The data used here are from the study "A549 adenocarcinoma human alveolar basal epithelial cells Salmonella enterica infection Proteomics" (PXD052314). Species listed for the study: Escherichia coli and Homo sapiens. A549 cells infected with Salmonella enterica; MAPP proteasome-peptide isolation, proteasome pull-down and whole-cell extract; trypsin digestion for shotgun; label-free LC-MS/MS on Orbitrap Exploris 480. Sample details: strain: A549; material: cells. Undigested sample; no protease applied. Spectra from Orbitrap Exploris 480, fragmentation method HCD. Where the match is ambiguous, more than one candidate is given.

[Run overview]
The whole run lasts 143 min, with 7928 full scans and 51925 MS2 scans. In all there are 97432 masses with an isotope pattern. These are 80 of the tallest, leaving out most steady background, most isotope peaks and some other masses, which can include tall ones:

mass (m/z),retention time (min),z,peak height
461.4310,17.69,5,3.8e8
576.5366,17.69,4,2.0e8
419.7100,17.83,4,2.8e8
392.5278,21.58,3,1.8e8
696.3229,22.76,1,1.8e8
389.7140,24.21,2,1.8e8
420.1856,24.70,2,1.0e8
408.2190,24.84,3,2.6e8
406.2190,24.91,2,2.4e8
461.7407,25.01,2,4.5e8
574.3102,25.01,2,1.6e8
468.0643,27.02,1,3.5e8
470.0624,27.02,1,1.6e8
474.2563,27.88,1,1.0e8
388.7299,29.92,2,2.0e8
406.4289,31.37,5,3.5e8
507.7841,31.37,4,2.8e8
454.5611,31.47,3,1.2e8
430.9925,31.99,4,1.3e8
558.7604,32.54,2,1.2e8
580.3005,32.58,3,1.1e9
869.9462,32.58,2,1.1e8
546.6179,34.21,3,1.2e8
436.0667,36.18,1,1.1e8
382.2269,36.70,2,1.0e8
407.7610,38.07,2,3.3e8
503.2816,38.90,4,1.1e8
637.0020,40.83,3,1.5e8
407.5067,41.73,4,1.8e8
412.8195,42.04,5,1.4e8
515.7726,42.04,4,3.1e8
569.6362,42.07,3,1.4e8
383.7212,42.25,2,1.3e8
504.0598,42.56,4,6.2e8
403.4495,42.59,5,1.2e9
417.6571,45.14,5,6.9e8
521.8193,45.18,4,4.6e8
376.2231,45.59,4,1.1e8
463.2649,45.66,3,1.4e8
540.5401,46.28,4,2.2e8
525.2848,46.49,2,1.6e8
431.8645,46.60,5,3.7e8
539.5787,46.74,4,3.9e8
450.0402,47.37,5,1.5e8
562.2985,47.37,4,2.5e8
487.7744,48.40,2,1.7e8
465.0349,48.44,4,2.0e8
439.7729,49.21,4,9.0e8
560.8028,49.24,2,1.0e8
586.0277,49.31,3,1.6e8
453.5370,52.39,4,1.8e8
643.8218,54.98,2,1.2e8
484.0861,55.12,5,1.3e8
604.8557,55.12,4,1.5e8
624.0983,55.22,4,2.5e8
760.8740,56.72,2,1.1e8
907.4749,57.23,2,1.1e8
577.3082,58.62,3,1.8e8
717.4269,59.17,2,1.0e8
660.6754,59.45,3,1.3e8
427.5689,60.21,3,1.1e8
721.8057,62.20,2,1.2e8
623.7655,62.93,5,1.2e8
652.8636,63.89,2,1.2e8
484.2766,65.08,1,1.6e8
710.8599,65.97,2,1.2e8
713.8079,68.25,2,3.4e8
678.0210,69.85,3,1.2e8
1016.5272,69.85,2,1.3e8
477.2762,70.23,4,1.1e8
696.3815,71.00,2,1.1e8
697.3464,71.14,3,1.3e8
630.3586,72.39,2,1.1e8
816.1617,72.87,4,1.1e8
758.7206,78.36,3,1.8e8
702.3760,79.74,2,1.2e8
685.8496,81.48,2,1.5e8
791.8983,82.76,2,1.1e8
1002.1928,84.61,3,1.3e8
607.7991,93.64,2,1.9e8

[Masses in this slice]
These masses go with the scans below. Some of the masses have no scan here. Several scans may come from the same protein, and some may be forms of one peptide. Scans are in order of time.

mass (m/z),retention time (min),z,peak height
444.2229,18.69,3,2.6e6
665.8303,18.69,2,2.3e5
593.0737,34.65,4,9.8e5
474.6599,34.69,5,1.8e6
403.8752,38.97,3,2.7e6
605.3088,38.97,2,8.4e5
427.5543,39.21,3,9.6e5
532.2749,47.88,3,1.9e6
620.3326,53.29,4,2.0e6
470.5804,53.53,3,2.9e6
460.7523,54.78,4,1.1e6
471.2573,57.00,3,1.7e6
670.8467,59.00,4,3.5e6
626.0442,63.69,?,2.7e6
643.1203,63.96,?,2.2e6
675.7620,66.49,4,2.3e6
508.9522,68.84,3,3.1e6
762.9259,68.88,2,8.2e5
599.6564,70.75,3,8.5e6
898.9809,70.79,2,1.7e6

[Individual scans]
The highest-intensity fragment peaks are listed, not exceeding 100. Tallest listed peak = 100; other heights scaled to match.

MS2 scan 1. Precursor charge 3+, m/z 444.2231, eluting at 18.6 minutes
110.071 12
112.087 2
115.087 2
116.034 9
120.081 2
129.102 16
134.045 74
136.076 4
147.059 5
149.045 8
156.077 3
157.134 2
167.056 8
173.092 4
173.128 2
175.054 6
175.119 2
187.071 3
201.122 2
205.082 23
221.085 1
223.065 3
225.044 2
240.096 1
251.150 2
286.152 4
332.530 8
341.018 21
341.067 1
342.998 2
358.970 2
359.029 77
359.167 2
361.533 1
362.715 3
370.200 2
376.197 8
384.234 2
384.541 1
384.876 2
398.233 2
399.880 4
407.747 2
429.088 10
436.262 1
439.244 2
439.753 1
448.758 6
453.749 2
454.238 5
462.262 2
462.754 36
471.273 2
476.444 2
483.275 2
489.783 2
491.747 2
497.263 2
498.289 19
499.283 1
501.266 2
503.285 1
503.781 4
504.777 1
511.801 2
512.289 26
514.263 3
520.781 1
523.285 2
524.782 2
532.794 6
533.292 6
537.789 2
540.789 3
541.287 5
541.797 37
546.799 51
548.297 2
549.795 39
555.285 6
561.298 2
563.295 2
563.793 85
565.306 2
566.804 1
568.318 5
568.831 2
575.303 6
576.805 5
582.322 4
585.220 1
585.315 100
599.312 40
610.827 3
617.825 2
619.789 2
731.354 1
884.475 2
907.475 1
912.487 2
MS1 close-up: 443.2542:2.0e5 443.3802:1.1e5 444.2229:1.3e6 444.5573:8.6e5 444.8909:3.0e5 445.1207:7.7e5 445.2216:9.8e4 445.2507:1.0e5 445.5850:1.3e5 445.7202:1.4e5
Suggested sequence: (ac)-SRKGPRAEVCAD
Confidence: 0.99
Peaks accounted for:
  112.087 Imm-R-NH3
  116.034 y1-H2O
  134.045 y1
  187.071 y2-H2O
  205.082 y2
  286.152 b2
  362.715 b6 2+
  398.233 b7 2+
  453.749 b8-H2O 2+
  454.238 b4-NH3
  462.754 b8 2+
  503.285 b9-H2O 2+
  503.781 b9-NH3 2+
  512.289 b9 2+
  555.285 b10-NH3 2+
  563.793 b10 2+
  568.318 b5
  599.312 b11 2+
  907.475 b8-NH3

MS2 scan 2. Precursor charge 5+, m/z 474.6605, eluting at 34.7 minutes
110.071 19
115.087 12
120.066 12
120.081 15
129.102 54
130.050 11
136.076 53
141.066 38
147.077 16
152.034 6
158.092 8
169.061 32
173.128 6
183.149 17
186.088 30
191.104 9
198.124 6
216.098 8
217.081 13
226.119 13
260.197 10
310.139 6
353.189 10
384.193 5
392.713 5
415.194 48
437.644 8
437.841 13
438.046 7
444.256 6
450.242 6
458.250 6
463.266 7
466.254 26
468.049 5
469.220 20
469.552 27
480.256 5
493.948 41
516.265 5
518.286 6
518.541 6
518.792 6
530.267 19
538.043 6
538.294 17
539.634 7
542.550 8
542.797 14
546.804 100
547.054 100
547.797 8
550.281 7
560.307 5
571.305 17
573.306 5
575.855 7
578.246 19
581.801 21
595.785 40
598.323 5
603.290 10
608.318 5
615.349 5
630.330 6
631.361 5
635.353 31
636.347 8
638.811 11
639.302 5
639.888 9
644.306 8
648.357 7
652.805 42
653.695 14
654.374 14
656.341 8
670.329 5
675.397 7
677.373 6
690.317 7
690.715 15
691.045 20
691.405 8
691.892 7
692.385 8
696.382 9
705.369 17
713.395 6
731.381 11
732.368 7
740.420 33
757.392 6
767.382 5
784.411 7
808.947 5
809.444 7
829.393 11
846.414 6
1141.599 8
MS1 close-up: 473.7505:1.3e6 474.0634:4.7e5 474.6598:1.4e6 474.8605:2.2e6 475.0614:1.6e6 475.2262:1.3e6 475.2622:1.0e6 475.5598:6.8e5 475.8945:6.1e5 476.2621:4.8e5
Suggested sequence: ANPQDKVHPIKSEFIRAKYQ
Confidence: 0.99
Peaks accounted for:
  110.071 Imm-H
  120.081 Imm-F
  130.050 y1-NH3
  136.076 Imm-Y
  147.077 y1
  158.092 a2
  169.061 b2-NH3
  186.088 b2
  310.139 y2
  437.644 y18 5+
  437.841 y18 5+ 13C
  463.266 y7 2+
  480.256 DKVH internal
  493.948 y12 3+
  539.634 y13 3+
  571.305 y9 2+
  615.349 y15 3+
  635.353 y10 2+
  653.695 y16 3+
  691.892 y11 2+
  696.382 y17 3+
  705.369 PQDKVH internal
  740.420 y12 2+
  808.947 y13 2+
  809.444 y13 2+ 13C
  1141.599 y9

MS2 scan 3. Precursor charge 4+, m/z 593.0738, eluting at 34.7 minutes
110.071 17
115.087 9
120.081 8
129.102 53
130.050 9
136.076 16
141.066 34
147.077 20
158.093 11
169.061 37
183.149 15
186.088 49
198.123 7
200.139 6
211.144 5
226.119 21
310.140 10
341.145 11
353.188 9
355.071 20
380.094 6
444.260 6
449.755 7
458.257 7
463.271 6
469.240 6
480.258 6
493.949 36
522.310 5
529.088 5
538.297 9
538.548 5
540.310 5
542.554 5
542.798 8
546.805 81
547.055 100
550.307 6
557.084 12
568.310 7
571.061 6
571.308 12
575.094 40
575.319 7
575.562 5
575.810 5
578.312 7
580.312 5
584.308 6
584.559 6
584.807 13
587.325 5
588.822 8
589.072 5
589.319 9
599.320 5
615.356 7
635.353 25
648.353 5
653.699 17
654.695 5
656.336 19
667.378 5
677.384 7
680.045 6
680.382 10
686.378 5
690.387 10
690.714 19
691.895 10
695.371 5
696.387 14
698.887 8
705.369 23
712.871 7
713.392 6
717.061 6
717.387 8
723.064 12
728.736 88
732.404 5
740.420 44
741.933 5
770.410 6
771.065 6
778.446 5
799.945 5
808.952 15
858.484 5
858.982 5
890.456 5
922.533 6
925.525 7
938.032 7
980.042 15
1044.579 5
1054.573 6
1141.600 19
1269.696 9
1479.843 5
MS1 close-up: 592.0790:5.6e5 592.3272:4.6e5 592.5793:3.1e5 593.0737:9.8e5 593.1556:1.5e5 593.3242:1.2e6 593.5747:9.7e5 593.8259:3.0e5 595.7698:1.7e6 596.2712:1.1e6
The same neutral mass as scan 2, in a different charge state and at about the same time. Shared peaks include scan 2's y10 2+, y11 2+, y12 2+, y12 3+, y13 2+, y15 3+, y16 3+ and y17 3+.
Suggested sequence: ANPQDKVHPIKSEFIRAKYQ
Confidence: 0.99
Peaks accounted for:
  110.071 Imm-H
  120.081 Imm-F
  130.050 y1-NH3
  136.076 Imm-Y
  147.077 y1
  158.093 a2
  169.061 b2-NH3
  183.149 PI-CO internal
  186.088 b2
  198.123 PQ-CO internal
  200.139 AK internal
  211.144 PI internal
  226.119 PQ internal
  310.140 y2
  341.145 PQD internal
  463.271 y7 2+
  469.240 PQDK internal
  480.258 DKVH internal
  493.949 y12 3+
  546.805 y18 4+
  547.055 y18 4+ 13C
  568.310 PQDKV internal
  571.308 y9 2+
  575.319 y19 4+
  588.822 parent-NH3 4+
  589.072 parent-NH3 4+ 13C
  589.319 parent-NH3 4+ 13C2
  615.356 y15 3+
  635.353 y10 2+
  648.353 y5-NH3
  653.699 y16 3+
  691.895 y11 2+
  696.387 y17 3+
  705.369 PQDKVH internal
  728.736 y18 3+
  740.420 y12 2+
  799.945 y13-H2O 2+
  808.952 y13 2+
  858.484 y14 2+
  858.982 y14 2+ 13C
  890.456 b8
  922.533 y15 2+
  925.525 y7
  980.042 y16 2+
  1054.573 y8
  1141.600 y9
  1269.696 y10
  1479.843 y12

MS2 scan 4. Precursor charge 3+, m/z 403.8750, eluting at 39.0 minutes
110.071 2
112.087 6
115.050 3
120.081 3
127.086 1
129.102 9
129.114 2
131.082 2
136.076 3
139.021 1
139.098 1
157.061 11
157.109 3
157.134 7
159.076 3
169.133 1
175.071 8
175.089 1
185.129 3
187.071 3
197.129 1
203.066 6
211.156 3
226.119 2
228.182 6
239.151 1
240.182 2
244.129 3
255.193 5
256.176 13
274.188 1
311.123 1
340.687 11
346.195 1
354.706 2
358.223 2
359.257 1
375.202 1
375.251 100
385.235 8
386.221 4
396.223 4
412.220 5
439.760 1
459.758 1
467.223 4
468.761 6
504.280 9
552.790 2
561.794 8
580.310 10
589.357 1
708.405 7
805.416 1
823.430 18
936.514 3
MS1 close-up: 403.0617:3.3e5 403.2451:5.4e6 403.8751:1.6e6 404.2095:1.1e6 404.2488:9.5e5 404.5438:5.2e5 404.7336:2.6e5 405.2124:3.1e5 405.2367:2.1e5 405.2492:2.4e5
Suggested sequence: SDALDKIRYE
Confidence: 0.99
Peaks accounted for:
  112.087 Imm-R-NH3
  129.114 Imm-R
  136.076 Imm-Y
  175.071 a2
  203.066 b2
  311.123 y2
  346.195 y5-NH3 2+
  354.706 y5 2+
  412.220 y6 2+
  459.758 y7-H2O 2+
  467.223 y3
  468.761 y7 2+
  504.280 y8 2+
  552.790 y9-H2O 2+
  561.794 y9 2+
  580.310 y4
  708.405 y5
  805.416 y6-H2O
  823.430 y6
  936.514 y7

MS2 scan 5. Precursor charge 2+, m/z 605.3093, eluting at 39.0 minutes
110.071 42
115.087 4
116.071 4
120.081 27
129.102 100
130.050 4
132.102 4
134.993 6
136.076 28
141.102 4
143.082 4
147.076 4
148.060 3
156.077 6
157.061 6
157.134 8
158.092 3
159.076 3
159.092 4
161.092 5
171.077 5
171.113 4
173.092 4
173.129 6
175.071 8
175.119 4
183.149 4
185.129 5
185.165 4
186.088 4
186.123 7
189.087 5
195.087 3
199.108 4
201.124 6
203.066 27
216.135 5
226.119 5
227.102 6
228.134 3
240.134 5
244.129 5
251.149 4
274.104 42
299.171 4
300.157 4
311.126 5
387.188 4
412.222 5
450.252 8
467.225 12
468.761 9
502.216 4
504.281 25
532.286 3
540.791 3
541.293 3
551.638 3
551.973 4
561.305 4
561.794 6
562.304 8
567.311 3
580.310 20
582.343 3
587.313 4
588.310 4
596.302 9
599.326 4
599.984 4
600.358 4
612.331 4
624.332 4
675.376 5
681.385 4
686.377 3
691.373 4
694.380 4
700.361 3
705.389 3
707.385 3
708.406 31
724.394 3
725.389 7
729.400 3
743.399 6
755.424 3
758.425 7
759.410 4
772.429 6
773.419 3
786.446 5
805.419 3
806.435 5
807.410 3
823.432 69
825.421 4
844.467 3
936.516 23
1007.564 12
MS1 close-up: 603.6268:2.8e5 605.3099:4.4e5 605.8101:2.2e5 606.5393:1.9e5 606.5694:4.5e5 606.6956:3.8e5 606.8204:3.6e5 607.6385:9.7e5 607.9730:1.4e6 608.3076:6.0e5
Same neutral mass as scan 4, in a different charge state and at about the same time. Recurring here: scan 4's y4, y5, y6, y6 2+, y7, y7 2+, y8 2+ and y9 2+.
Suggested sequence: SDALDKIRYE
Confidence: 0.99
Peaks accounted for:
  130.050 y1-H2O
  136.076 Imm-Y
  148.060 y1
  157.134 AL-CO internal
  175.071 a2
  185.129 AL internal
  203.066 b2
  216.135 DK-CO internal
  244.129 DK internal
  274.104 b3
  300.157 DAL internal
  311.126 y2
  387.188 b4
  412.222 y6 2+
  450.252 b8 2+
  467.225 y3
  468.761 y7 2+
  502.216 b5
  504.281 y8 2+
  561.794 y9 2+
  562.304 y4-H2O
  580.310 y4
  596.302 parent-H2O 2+
  691.373 y5-NH3
  708.406 y5
  725.389 b7-H2O
  743.399 b7
  805.419 y6-H2O
  823.432 y6
  936.516 y7

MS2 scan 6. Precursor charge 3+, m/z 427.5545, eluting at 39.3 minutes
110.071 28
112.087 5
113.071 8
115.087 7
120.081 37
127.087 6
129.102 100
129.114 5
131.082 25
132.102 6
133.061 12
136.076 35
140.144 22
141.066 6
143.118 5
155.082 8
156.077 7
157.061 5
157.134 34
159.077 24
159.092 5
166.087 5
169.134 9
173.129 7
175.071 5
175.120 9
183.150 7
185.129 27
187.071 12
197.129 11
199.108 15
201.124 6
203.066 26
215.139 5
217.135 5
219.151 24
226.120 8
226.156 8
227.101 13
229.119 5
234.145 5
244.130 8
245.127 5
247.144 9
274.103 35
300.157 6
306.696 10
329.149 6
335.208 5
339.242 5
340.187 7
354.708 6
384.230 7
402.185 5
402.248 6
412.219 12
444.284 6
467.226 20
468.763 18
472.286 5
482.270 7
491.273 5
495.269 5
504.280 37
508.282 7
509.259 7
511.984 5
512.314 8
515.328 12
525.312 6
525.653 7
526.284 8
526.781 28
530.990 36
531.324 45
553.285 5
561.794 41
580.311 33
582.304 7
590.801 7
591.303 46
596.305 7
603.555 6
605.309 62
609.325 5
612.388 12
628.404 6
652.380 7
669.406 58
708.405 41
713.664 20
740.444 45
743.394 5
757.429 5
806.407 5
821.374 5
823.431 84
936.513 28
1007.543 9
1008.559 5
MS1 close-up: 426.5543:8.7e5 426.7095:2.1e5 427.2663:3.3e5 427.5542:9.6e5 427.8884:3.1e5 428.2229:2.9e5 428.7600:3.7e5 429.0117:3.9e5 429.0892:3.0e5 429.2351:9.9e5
Against scan 5, the neutral mass is about 71.04 Da heavier. Recurring here: that scan's y4, y5, y6, y6 2+, y7, y7 2+, y8 2+ and y9 2+. Moved by the same mass: scan 5's b2 to 274.103 (b3 here).
Suggested sequence: ASDALDKIRYE
Confidence: 0.99
Peaks accounted for:
  112.087 Imm-R-NH3
  129.114 Imm-R
  131.082 a2
  136.076 Imm-Y
  141.066 b2-H2O
  159.077 b2
  274.103 b3
  300.157 DAL internal
  354.708 y5 2+
  412.219 y6 2+
  467.226 y3
  468.763 y7 2+
  504.280 y8 2+
  553.285 y9-NH3 2+
  561.794 y9 2+
  580.311 y4
  596.305 y10-H2O 2+
  605.309 y10 2+
  708.405 y5
  806.407 y6-NH3
  823.431 y6
  936.513 y7

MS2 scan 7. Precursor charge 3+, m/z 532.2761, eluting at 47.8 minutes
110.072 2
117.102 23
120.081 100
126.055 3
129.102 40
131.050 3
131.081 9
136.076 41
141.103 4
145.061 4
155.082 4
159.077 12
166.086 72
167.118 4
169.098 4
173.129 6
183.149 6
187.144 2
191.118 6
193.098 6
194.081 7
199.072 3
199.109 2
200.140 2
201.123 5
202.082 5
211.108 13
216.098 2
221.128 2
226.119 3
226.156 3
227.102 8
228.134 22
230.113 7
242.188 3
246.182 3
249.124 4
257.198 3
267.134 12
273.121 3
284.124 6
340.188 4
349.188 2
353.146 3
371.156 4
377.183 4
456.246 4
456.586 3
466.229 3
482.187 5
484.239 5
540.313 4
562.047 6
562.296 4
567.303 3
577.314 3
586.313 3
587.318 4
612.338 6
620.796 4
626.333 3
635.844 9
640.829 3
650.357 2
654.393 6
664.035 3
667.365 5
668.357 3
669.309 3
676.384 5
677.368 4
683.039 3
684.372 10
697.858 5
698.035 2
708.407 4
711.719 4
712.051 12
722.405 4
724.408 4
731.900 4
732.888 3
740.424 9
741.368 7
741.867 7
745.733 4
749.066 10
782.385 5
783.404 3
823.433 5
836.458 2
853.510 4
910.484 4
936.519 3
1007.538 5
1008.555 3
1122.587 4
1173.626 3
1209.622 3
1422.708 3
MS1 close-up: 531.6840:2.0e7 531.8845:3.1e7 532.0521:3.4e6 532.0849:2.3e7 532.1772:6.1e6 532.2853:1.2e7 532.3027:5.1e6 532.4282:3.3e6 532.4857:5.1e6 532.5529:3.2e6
Relative to scan 6, this peptide measures about 314.16 Da heavier. The peaks in common include scan 6's y5, y6 and y7.
Suggested sequence: ISNASDALDKIRYE
Confidence: 0.90
Peaks accounted for:
  136.076 Imm-Y
  173.129 a2
  201.123 b2
  562.296 y4-H2O
  640.829 y11 2+
  697.858 y12 2+
  708.407 y5
  741.368 y13 2+
  741.867 y13 2+ 13C
  823.433 y6
  936.519 y7
  1122.587 y9
  1209.622 y10

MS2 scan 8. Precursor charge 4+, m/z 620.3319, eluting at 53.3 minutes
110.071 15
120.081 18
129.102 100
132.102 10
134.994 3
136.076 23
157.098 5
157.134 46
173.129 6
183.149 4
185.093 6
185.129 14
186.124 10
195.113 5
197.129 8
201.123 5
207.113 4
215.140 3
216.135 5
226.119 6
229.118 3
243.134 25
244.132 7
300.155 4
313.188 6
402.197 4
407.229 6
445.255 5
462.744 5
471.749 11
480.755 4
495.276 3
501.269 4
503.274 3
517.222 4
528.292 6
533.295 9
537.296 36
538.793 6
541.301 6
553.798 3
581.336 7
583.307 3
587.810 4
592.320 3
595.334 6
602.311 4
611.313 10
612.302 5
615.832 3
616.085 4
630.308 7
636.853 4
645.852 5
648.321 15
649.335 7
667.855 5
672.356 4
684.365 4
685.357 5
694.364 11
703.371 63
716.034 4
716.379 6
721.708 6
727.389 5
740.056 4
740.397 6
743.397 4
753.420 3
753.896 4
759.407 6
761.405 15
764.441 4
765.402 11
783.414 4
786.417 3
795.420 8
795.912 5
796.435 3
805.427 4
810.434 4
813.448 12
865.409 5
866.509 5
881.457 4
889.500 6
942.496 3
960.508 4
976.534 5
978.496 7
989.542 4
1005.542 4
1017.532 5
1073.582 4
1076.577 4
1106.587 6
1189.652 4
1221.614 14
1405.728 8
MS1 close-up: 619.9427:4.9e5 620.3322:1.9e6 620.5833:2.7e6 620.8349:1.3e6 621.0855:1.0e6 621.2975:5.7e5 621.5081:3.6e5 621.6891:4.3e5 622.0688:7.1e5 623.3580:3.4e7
Suggested sequence: ALDKIRYESLTDPSKLDSGKEL
Confidence: 0.99
Peaks accounted for:
  132.102 y1
  136.076 Imm-Y
  157.098 PS-CO internal
  157.134 a2
  173.129 SL-CO internal
  185.093 PS internal
  185.129 b2
  186.124 GK internal
  197.129 LT-H2O internal
  201.123 SL internal
  215.140 LT internal
  216.135 SK internal
  229.118 LD internal
  243.134 y2-H2O
  244.132 DK internal
  300.155 b3
  313.188 PSK internal
  402.197 SGKE internal
  445.255 y8 2+
  495.276 b8 2+
  528.292 y10-H2O 2+
  533.295 y5
  537.296 y10 2+
  538.793 b9 2+
  541.301 PSKLD internal
  595.334 b10 2+
  615.832 parent-H2O 4+
  616.085 parent-H2O 4+ 13C
  630.308 y6-H2O
  636.853 b11-H2O 2+
  645.852 b11 2+
  648.321 y6
  684.365 y18 3+
  694.364 b12-H2O 2+
  703.371 b12 2+
  740.056 b20 3+
  740.397 b20 3+ 13C
  743.397 y7-H2O
  761.405 y7
  765.402 y20 3+
  786.417 b14-H2O 2+
  795.420 b14 2+
  889.500 y8
  976.534 y9
  989.542 b8
  1017.532 y18-NH3 2+
  1073.582 y10
  1076.577 b9
  1189.652 b10
  1405.728 b12

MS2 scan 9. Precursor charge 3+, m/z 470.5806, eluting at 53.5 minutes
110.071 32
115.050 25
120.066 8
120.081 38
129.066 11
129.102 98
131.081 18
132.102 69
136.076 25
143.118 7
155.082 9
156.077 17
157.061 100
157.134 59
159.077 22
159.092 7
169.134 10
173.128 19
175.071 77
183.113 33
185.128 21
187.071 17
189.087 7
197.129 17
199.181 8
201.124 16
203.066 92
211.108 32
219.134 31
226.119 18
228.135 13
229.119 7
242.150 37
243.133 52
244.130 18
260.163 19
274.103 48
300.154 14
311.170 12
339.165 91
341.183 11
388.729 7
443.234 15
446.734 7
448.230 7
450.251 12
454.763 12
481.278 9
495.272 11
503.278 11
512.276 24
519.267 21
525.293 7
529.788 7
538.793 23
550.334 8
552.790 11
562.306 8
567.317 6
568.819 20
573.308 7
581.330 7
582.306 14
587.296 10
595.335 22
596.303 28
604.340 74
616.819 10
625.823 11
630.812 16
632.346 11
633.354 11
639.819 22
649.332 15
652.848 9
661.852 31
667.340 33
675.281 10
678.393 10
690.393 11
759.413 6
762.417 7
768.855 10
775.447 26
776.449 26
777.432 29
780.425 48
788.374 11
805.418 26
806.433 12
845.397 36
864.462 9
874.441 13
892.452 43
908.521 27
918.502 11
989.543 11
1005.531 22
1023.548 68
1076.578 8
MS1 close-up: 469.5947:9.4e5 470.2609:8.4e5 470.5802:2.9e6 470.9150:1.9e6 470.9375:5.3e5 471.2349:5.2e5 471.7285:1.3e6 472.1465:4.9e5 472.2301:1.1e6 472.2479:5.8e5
Compared with scan 5, the neutral mass is about 200.12 Da heavier. Shared peaks include that scan's b2, b3 and b8 2+. Moved by the same mass, divided by the ion's charge: scan 5's y3 to 667.340 (y5 here), y4 to 780.425 (y6 here), y5 to 908.521 (y7 here), y6 to 1023.548 (y8 here), y6 2+ to 512.276 (y8 2+ here).
Suggested sequence: SDALDKIRYESL
Confidence: 0.99
Peaks accounted for:
  132.102 y1
  136.076 Imm-Y
  175.071 a2
  201.124 y2-H2O
  203.066 b2
  219.134 y2
  274.103 b3
  300.154 DAL internal
  450.251 b8 2+
  454.763 y7 2+
  512.276 y8 2+
  568.819 y9 2+
  587.296 b10-H2O 2+
  595.335 y10-H2O 2+
  596.303 b10 2+
  604.340 y10 2+
  630.812 b11-H2O 2+
  639.819 b11 2+
  649.332 y5-H2O
  652.848 y11-H2O 2+
  661.852 y11 2+
  667.340 y5
  762.417 y6-H2O
  780.425 y6
  908.521 y7
  1005.531 y8-H2O
  1023.548 y8

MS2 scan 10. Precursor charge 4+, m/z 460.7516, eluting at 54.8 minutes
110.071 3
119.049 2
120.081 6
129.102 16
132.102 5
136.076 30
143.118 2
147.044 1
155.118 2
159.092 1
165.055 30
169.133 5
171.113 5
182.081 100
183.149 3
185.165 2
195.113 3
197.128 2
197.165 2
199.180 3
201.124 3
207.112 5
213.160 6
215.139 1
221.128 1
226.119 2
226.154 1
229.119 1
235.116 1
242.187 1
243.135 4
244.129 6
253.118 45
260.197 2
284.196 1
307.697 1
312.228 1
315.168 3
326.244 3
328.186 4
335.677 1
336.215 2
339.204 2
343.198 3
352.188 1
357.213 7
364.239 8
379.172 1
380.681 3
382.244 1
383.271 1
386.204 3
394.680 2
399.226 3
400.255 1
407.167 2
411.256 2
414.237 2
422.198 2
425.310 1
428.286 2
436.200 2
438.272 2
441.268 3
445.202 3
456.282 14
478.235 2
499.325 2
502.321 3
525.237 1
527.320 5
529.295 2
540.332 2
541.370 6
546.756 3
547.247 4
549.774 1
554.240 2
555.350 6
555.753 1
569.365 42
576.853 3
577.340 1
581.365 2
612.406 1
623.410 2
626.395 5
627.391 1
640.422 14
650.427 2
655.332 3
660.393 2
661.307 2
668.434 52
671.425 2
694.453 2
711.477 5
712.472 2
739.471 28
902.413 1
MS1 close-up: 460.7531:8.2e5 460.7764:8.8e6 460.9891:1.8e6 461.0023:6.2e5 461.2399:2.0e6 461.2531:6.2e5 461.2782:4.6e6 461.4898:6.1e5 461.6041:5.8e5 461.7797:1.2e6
Suggested sequence: KDLVEALERDIISQNP
Confidence: 0.85
Peaks accounted for:
  226.119 b2-H2O
  244.129 b2
  339.204 b3-H2O
  357.213 b3
  428.286 a4
  438.272 b4-H2O
  445.202 y4
  456.282 b4

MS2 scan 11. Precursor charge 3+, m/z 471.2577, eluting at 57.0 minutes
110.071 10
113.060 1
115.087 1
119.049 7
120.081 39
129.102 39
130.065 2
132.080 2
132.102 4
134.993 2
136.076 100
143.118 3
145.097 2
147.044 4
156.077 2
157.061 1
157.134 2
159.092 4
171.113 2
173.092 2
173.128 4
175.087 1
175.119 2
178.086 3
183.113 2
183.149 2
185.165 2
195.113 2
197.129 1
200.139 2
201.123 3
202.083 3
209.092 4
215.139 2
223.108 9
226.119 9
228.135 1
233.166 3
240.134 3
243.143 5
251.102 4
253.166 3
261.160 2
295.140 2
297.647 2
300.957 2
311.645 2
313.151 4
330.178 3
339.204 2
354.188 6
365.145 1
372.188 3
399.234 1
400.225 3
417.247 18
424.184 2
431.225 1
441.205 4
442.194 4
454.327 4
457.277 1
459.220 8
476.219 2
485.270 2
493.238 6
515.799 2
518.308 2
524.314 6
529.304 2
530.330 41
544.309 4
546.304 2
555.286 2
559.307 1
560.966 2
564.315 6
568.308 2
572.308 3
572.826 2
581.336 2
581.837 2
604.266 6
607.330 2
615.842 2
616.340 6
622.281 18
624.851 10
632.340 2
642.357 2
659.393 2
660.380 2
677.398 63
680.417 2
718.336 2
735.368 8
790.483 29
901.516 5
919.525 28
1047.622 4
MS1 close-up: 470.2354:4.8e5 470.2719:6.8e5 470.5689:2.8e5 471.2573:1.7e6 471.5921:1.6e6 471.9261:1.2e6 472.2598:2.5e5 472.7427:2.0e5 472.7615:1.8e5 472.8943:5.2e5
Suggested sequence: YSNKEIFLREL
Confidence: 0.99
Peaks accounted for:
  120.081 Imm-F
  132.102 y1
  136.076 Imm-Y
  202.083 SN internal
  223.108 a2
  233.166 IF-CO internal
  243.143 NK internal
  251.102 b2
  261.160 IF internal
  311.645 b5 2+
  330.178 SNK internal
  339.204 y5 2+
  365.145 b3
  372.188 NKE internal
  399.234 y3-H2O
  417.247 y3
  459.220 SNKE internal
  476.219 b4-NH3
  485.270 NKEI internal
  493.238 b4
  515.799 y8-NH3 2+
  524.314 y8 2+
  530.330 y4
  546.304 FLRE internal
  572.826 y9-NH3 2+
  581.336 y9 2+
  581.837 y9 2+ 13C
  604.266 b5-H2O
  615.842 y10-H2O 2+
  616.340 y10-NH3 2+
  622.281 b5
  624.851 y10 2+
  659.393 y5-H2O
  677.398 y5
  718.336 b6-NH3
  735.368 b6
  790.483 y6
  901.516 y7-H2O
  919.525 y7
  1047.622 y8

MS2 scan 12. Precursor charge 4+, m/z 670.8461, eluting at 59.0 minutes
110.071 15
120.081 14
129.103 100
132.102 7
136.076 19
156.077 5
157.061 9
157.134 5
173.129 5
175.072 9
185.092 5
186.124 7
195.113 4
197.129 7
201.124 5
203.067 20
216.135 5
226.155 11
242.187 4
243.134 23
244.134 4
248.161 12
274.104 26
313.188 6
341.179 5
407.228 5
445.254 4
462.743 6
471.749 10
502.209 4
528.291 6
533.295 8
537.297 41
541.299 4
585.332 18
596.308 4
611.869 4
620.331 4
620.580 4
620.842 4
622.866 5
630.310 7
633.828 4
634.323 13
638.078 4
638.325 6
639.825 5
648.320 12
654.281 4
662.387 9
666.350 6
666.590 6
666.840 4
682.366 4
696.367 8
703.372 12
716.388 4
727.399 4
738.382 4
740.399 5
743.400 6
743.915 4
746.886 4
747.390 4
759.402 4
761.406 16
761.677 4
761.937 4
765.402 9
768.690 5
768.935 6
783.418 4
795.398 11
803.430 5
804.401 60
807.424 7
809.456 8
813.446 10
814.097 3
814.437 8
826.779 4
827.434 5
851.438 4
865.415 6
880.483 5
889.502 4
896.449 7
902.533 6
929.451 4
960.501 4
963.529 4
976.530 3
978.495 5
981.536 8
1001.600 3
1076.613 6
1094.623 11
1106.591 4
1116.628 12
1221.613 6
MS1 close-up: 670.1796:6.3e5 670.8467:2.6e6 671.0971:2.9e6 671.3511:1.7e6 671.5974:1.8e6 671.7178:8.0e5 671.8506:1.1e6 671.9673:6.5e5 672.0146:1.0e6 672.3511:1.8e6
Compared with scan 8, the neutral mass is about 202.06 Da heavier. The peaks in common include that scan's y5, y6, y7, y8, y8 2+, y9, y10 2+ and y20 3+. Shifted by that mass, divided by the ion's charge: that scan's b3 to 502.209 (b5 here), b8 2+ to 596.308 (b10 2+ here), b9 2+ to 639.825 (b11 2+ here), b10 2+ to 696.367 (b12 2+ here), b11 2+ to 746.886 (b13 2+ here).
Suggested sequence: SDALDKIRYESLTDPSKLDSGKEL
Confidence: 0.99
Peaks accounted for:
  132.102 y1
  136.076 Imm-Y
  173.129 SL-CO internal
  175.072 a2
  185.092 PS internal
  186.124 GK internal
  201.124 SL internal
  203.067 b2
  216.135 SK internal
  242.187 KI internal
  243.134 y2-H2O
  274.104 b3
  313.188 PSK internal
  445.254 y8 2+
  502.209 b5
  528.291 y10-H2O 2+
  533.295 y5
  537.297 y10 2+
  541.299 PSKLD internal
  596.308 b10 2+
  620.331 y22 4+
  620.580 y22 4+ 13C
  630.310 b6
  639.825 b11 2+
  648.320 y6
  666.350 parent-H2O 4+
  666.590 parent-NH3 4+
  666.840 parent-NH3 4+ 13C
  696.367 b12 2+
  738.382 b13-NH3 2+
  743.400 b7
  746.886 b13 2+
  747.390 b13 2+ 13C
  761.406 y7
  765.402 y20 3+
  795.398 b14-H2O 2+
  804.401 b14 2+
  807.424 b22 3+
  826.779 y22 3+
  889.502 y8
  896.449 b16 2+
  960.501 b17 2+
  976.530 y9

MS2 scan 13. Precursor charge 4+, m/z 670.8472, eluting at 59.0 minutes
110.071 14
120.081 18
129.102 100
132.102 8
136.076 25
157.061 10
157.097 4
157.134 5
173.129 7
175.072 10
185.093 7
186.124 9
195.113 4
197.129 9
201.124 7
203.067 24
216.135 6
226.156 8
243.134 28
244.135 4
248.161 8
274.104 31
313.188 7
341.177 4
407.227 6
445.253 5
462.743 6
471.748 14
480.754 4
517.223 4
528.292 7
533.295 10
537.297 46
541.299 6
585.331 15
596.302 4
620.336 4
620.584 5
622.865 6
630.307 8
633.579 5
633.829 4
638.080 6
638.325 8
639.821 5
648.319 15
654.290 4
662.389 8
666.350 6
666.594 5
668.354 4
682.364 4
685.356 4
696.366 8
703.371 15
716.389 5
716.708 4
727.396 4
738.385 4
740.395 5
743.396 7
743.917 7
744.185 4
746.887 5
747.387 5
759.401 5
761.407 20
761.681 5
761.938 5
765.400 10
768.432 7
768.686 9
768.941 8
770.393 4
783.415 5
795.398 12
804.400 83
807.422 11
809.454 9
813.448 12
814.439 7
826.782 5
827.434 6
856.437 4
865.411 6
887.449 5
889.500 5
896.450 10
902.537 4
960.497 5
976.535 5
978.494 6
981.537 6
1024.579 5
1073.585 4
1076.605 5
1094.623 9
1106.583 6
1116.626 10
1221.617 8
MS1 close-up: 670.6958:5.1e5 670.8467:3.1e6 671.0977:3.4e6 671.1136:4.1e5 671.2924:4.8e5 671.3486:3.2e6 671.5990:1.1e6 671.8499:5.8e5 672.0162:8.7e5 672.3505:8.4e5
Same precursor as scan 12 and at about the same time. The peaks in common include that scan's y7, y8, y8 2+, y9, y10 2+, y20 3+, y22 3+ and y22 4+.
Suggested sequence: SDALDKIRYESLTDPSKLDSGKEL
Confidence: 0.99
Peaks accounted for:
  132.102 y1
  136.076 Imm-Y
  157.097 PS-CO internal
  173.129 SL-CO internal
  175.072 a2
  185.093 PS internal
  186.124 GK internal
  201.124 SL internal
  203.067 b2
  216.135 SK internal
  243.134 y2-H2O
  274.104 b3
  313.188 PSK internal
  445.253 y8 2+
  528.292 y10-H2O 2+
  533.295 y5
  537.297 y10 2+
  541.299 PSKLD internal
  596.302 b10 2+
  620.336 y22 4+
  620.584 y22 4+ 13C
  630.307 b6
  639.821 b11 2+
  648.319 y6
  666.350 parent-H2O 4+
  666.594 parent-NH3 4+
  696.366 b12 2+
  716.708 b19 3+
  743.396 b7
  746.887 b13 2+
  747.387 b13 2+ 13C
  761.407 y7
  765.400 y20 3+
  795.398 b14-H2O 2+
  804.400 b14 2+
  807.422 b22 3+
  826.782 y22 3+
  887.449 b16-H2O 2+
  889.500 y8
  896.450 b16 2+
  960.497 b17 2+
  976.535 y9
  1073.585 y10

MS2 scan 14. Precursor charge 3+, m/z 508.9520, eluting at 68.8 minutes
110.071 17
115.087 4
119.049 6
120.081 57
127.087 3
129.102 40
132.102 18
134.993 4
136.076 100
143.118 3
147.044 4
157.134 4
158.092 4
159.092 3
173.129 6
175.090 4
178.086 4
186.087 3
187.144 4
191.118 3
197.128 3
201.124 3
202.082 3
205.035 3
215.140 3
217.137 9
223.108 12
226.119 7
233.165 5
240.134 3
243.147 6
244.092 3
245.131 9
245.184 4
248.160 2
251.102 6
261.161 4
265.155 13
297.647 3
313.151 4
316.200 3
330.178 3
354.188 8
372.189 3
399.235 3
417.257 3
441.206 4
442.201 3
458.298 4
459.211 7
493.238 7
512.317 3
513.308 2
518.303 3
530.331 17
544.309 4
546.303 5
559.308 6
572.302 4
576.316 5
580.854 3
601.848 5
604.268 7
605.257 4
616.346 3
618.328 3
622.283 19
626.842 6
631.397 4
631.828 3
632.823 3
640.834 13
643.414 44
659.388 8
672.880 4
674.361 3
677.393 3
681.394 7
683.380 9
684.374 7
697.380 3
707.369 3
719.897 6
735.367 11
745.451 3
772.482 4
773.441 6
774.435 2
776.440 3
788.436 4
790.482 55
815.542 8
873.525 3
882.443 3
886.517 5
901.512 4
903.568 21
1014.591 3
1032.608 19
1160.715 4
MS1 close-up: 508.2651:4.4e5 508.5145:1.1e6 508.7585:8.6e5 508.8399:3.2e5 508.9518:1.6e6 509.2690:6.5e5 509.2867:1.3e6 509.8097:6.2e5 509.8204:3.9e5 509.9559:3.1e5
Against scan 11, this peptide measures about 113.08 Da heavier. Shared peaks include that scan's b2, b4, b5, b6 and y1. Shifted by that mass: scan 11's y3 to 530.331 (y4 here), y4 to 643.414 (y5 here), y5 to 790.482 (y6 here), y6 to 903.568 (y7 here), y7 to 1032.608 (y8 here).
Suggested sequence: YSNKEIFLRELI
Confidence: 0.99
Peaks accounted for:
  120.081 Imm-F
  132.102 y1
  136.076 Imm-Y
  202.082 SN internal
  223.108 a2
  233.165 IF-CO internal
  243.147 NK internal
  245.184 y2
  251.102 b2
  261.161 IF internal
  330.178 SNK internal
  372.189 NKE internal
  399.235 LRE internal
  493.238 b4
  512.317 y4-H2O
  513.308 y4-NH3
  530.331 y4
  546.303 FLRE internal
  576.316 b9 2+
  580.854 y9 2+
  604.268 b5-H2O
  605.257 b5-NH3
  622.283 b5
  631.828 b10-H2O 2+
  640.834 b10 2+
  643.414 y5
  672.880 y11-NH3 2+
  681.394 y11 2+
  697.380 b11 2+
  707.369 a6
  735.367 b6
  772.482 y6-H2O
  790.482 y6
  882.443 b7
  903.568 y7
  1014.591 y8-H2O
  1032.608 y8
  1160.715 y9

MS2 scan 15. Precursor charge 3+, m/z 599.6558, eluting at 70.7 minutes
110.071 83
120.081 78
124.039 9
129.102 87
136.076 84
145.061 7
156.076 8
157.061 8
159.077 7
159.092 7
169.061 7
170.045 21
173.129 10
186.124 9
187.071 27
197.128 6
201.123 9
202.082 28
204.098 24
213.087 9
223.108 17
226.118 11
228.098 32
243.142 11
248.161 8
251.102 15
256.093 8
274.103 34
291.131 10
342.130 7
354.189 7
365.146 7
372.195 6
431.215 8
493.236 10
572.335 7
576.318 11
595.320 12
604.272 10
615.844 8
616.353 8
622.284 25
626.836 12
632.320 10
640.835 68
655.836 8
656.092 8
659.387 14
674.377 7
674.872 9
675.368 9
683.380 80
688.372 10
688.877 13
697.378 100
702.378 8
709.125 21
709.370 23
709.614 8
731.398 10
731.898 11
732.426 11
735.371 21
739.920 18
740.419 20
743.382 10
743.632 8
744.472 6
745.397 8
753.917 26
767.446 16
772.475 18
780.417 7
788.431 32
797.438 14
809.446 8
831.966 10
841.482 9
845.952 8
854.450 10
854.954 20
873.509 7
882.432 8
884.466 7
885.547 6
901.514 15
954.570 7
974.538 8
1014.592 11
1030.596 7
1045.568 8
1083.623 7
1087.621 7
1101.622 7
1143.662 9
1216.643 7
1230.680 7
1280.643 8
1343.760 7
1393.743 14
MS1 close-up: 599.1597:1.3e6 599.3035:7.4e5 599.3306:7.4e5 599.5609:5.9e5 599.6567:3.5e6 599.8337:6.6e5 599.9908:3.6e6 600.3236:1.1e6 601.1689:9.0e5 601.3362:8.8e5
Against scan 14, the neutral mass is about 272.11 Da heavier. The peaks in common include scan 14's b2, b4, b5, b6, b7, b9 2+, b10 2+ and b11 2+.
Suggested sequence: YSNKEIFLRELISNA
Confidence: 0.99
Peaks accounted for:
  120.081 Imm-F
  136.076 Imm-Y
  173.129 IS-CO internal
  187.071 y2-NH3
  201.123 IS internal
  202.082 SN internal
  204.098 y2
  223.108 a2
  251.102 b2
  274.103 y3-NH3
  291.131 y3
  365.146 b3
  493.236 b4
  576.318 b9 2+
  604.272 b5-H2O
  622.284 b5
  632.320 b10-NH3 2+
  640.835 b10 2+
  688.372 b11-H2O 2+
  688.877 b11-NH3 2+
  697.378 b11 2+
  735.371 b6
  745.397 b12-NH3 2+
  753.917 b12 2+
  788.431 b13-H2O 2+
  797.438 b13 2+
  845.952 b14-NH3 2+
  854.450 b14 2+
  854.954 b14 2+ 13C
  882.432 b7
  1045.568 y9-NH3
  1280.643 b10
  1393.743 b11

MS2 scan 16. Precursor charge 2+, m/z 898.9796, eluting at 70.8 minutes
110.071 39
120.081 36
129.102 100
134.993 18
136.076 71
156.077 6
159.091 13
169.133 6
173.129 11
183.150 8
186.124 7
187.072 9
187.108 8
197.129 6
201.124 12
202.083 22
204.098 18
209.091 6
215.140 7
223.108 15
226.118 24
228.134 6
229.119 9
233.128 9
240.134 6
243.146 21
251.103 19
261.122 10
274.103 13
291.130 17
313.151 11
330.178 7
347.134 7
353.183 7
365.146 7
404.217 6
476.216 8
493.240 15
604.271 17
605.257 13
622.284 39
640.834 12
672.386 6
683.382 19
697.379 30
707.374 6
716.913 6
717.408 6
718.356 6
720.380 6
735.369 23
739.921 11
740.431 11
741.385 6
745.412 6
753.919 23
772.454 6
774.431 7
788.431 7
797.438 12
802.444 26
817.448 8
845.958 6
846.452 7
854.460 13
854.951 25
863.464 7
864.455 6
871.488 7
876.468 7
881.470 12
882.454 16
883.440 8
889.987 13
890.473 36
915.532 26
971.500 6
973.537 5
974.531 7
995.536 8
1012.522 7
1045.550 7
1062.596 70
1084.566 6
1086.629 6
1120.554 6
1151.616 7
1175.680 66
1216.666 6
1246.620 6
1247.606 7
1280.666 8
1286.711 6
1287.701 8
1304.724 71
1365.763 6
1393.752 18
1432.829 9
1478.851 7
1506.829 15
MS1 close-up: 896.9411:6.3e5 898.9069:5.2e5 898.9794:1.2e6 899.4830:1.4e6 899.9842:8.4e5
Same neutral mass as scan 15, in a different charge state and at about the same time. The peaks in common include scan 15's b10 2+, b11, b11 2+, b12 2+, b13 2+, b14 2+, y2 and y3.
Suggested sequence: YSNKEIFLRELISNA
Confidence: 0.99
Peaks accounted for:
  120.081 Imm-F
  136.076 Imm-Y
  173.129 IS-CO internal
  187.072 y2-NH3
  201.124 IS internal
  202.083 SN internal
  204.098 y2
  223.108 a2
  243.146 NK internal
  251.103 b2
  274.103 y3-NH3
  291.130 y3
  330.178 SNK internal
  347.134 b3-H2O
  365.146 b3
  404.217 y4
  476.216 b4-NH3
  493.240 b4
  604.271 b5-H2O
  605.257 b5-NH3
  622.284 b5
  640.834 b10 2+
  697.379 b11 2+
  707.374 a6
  716.913 y12 2+
  735.369 b6
  745.412 b12-NH3 2+
  753.919 b12 2+
  788.431 b13-H2O 2+
  797.438 b13 2+
  802.444 y7
  817.448 y14 2+
  854.460 b14 2+
  890.473 parent-NH3 2+
  915.532 y8
  1062.596 y9
  1151.616 b9
  1175.680 y10
  1280.666 b10
  1286.711 y11-H2O
  1287.701 y11-NH3
  1304.724 y11
  1365.763 a11
  1393.752 b11
  1432.829 y12
  1506.829 b12

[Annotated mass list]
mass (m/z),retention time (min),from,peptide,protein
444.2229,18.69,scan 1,(ac)-SRKGPRAEVCAD,GIT1
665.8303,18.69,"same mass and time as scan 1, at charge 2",(ac)-SRKGPRAEVCAD,GIT1
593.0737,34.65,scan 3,ANPQDKVHPIKSEFIRAKYQ,GIT1
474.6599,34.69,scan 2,ANPQDKVHPIKSEFIRAKYQ,GIT1
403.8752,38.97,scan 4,SDALDKIRYE,HSP90AB1 (or a close relative)
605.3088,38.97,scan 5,SDALDKIRYE,HSP90AB1 (or a close relative)
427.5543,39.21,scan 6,ASDALDKIRYE,HSP90AB1 (or a close relative)
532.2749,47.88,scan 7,ISNASDALDKIRYE,HSP90AB1 (or a close relative)
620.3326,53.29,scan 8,ALDKIRYESLTDPSKLDSGKEL,HSP90AB1 (or a close relative)
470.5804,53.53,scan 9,SDALDKIRYESL,HSP90AB1 (or a close relative)
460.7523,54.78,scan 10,KDLVEALERDIISQNP,-
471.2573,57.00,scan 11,YSNKEIFLREL,HSP90AB1 (or a close relative)
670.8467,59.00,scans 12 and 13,SDALDKIRYESLTDPSKLDSGKEL,HSP90AB1 (or a close relative)
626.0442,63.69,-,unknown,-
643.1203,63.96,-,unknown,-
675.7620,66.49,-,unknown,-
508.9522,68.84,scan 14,YSNKEIFLRELI,HSP90AB1 (or a close relative)
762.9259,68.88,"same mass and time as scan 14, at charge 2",YSNKEIFLRELI,HSP90AB1 (or a close relative)
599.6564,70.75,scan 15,YSNKEIFLRELISNA,HSP90AB1 (or a close relative)
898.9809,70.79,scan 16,YSNKEIFLRELISNA,HSP90AB1 (or a close relative)

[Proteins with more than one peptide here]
- Scans 1, 2 and 3: 2 peptides of ARF GTPase-activating protein GIT1 (GIT1, Q9Y2X7). These scans cover residues 2-13 and 93-112 of its 761 residues.
- Scans 4, 5, 6, 7, 8, 9, 11, 12, 13, 14, 15 and 16: 9 peptides of Heat shock protein HSP 90-beta (HSP90AB1, P08238). These scans cover residues 33-71 of its 724 residues. Each could also come from a close relative.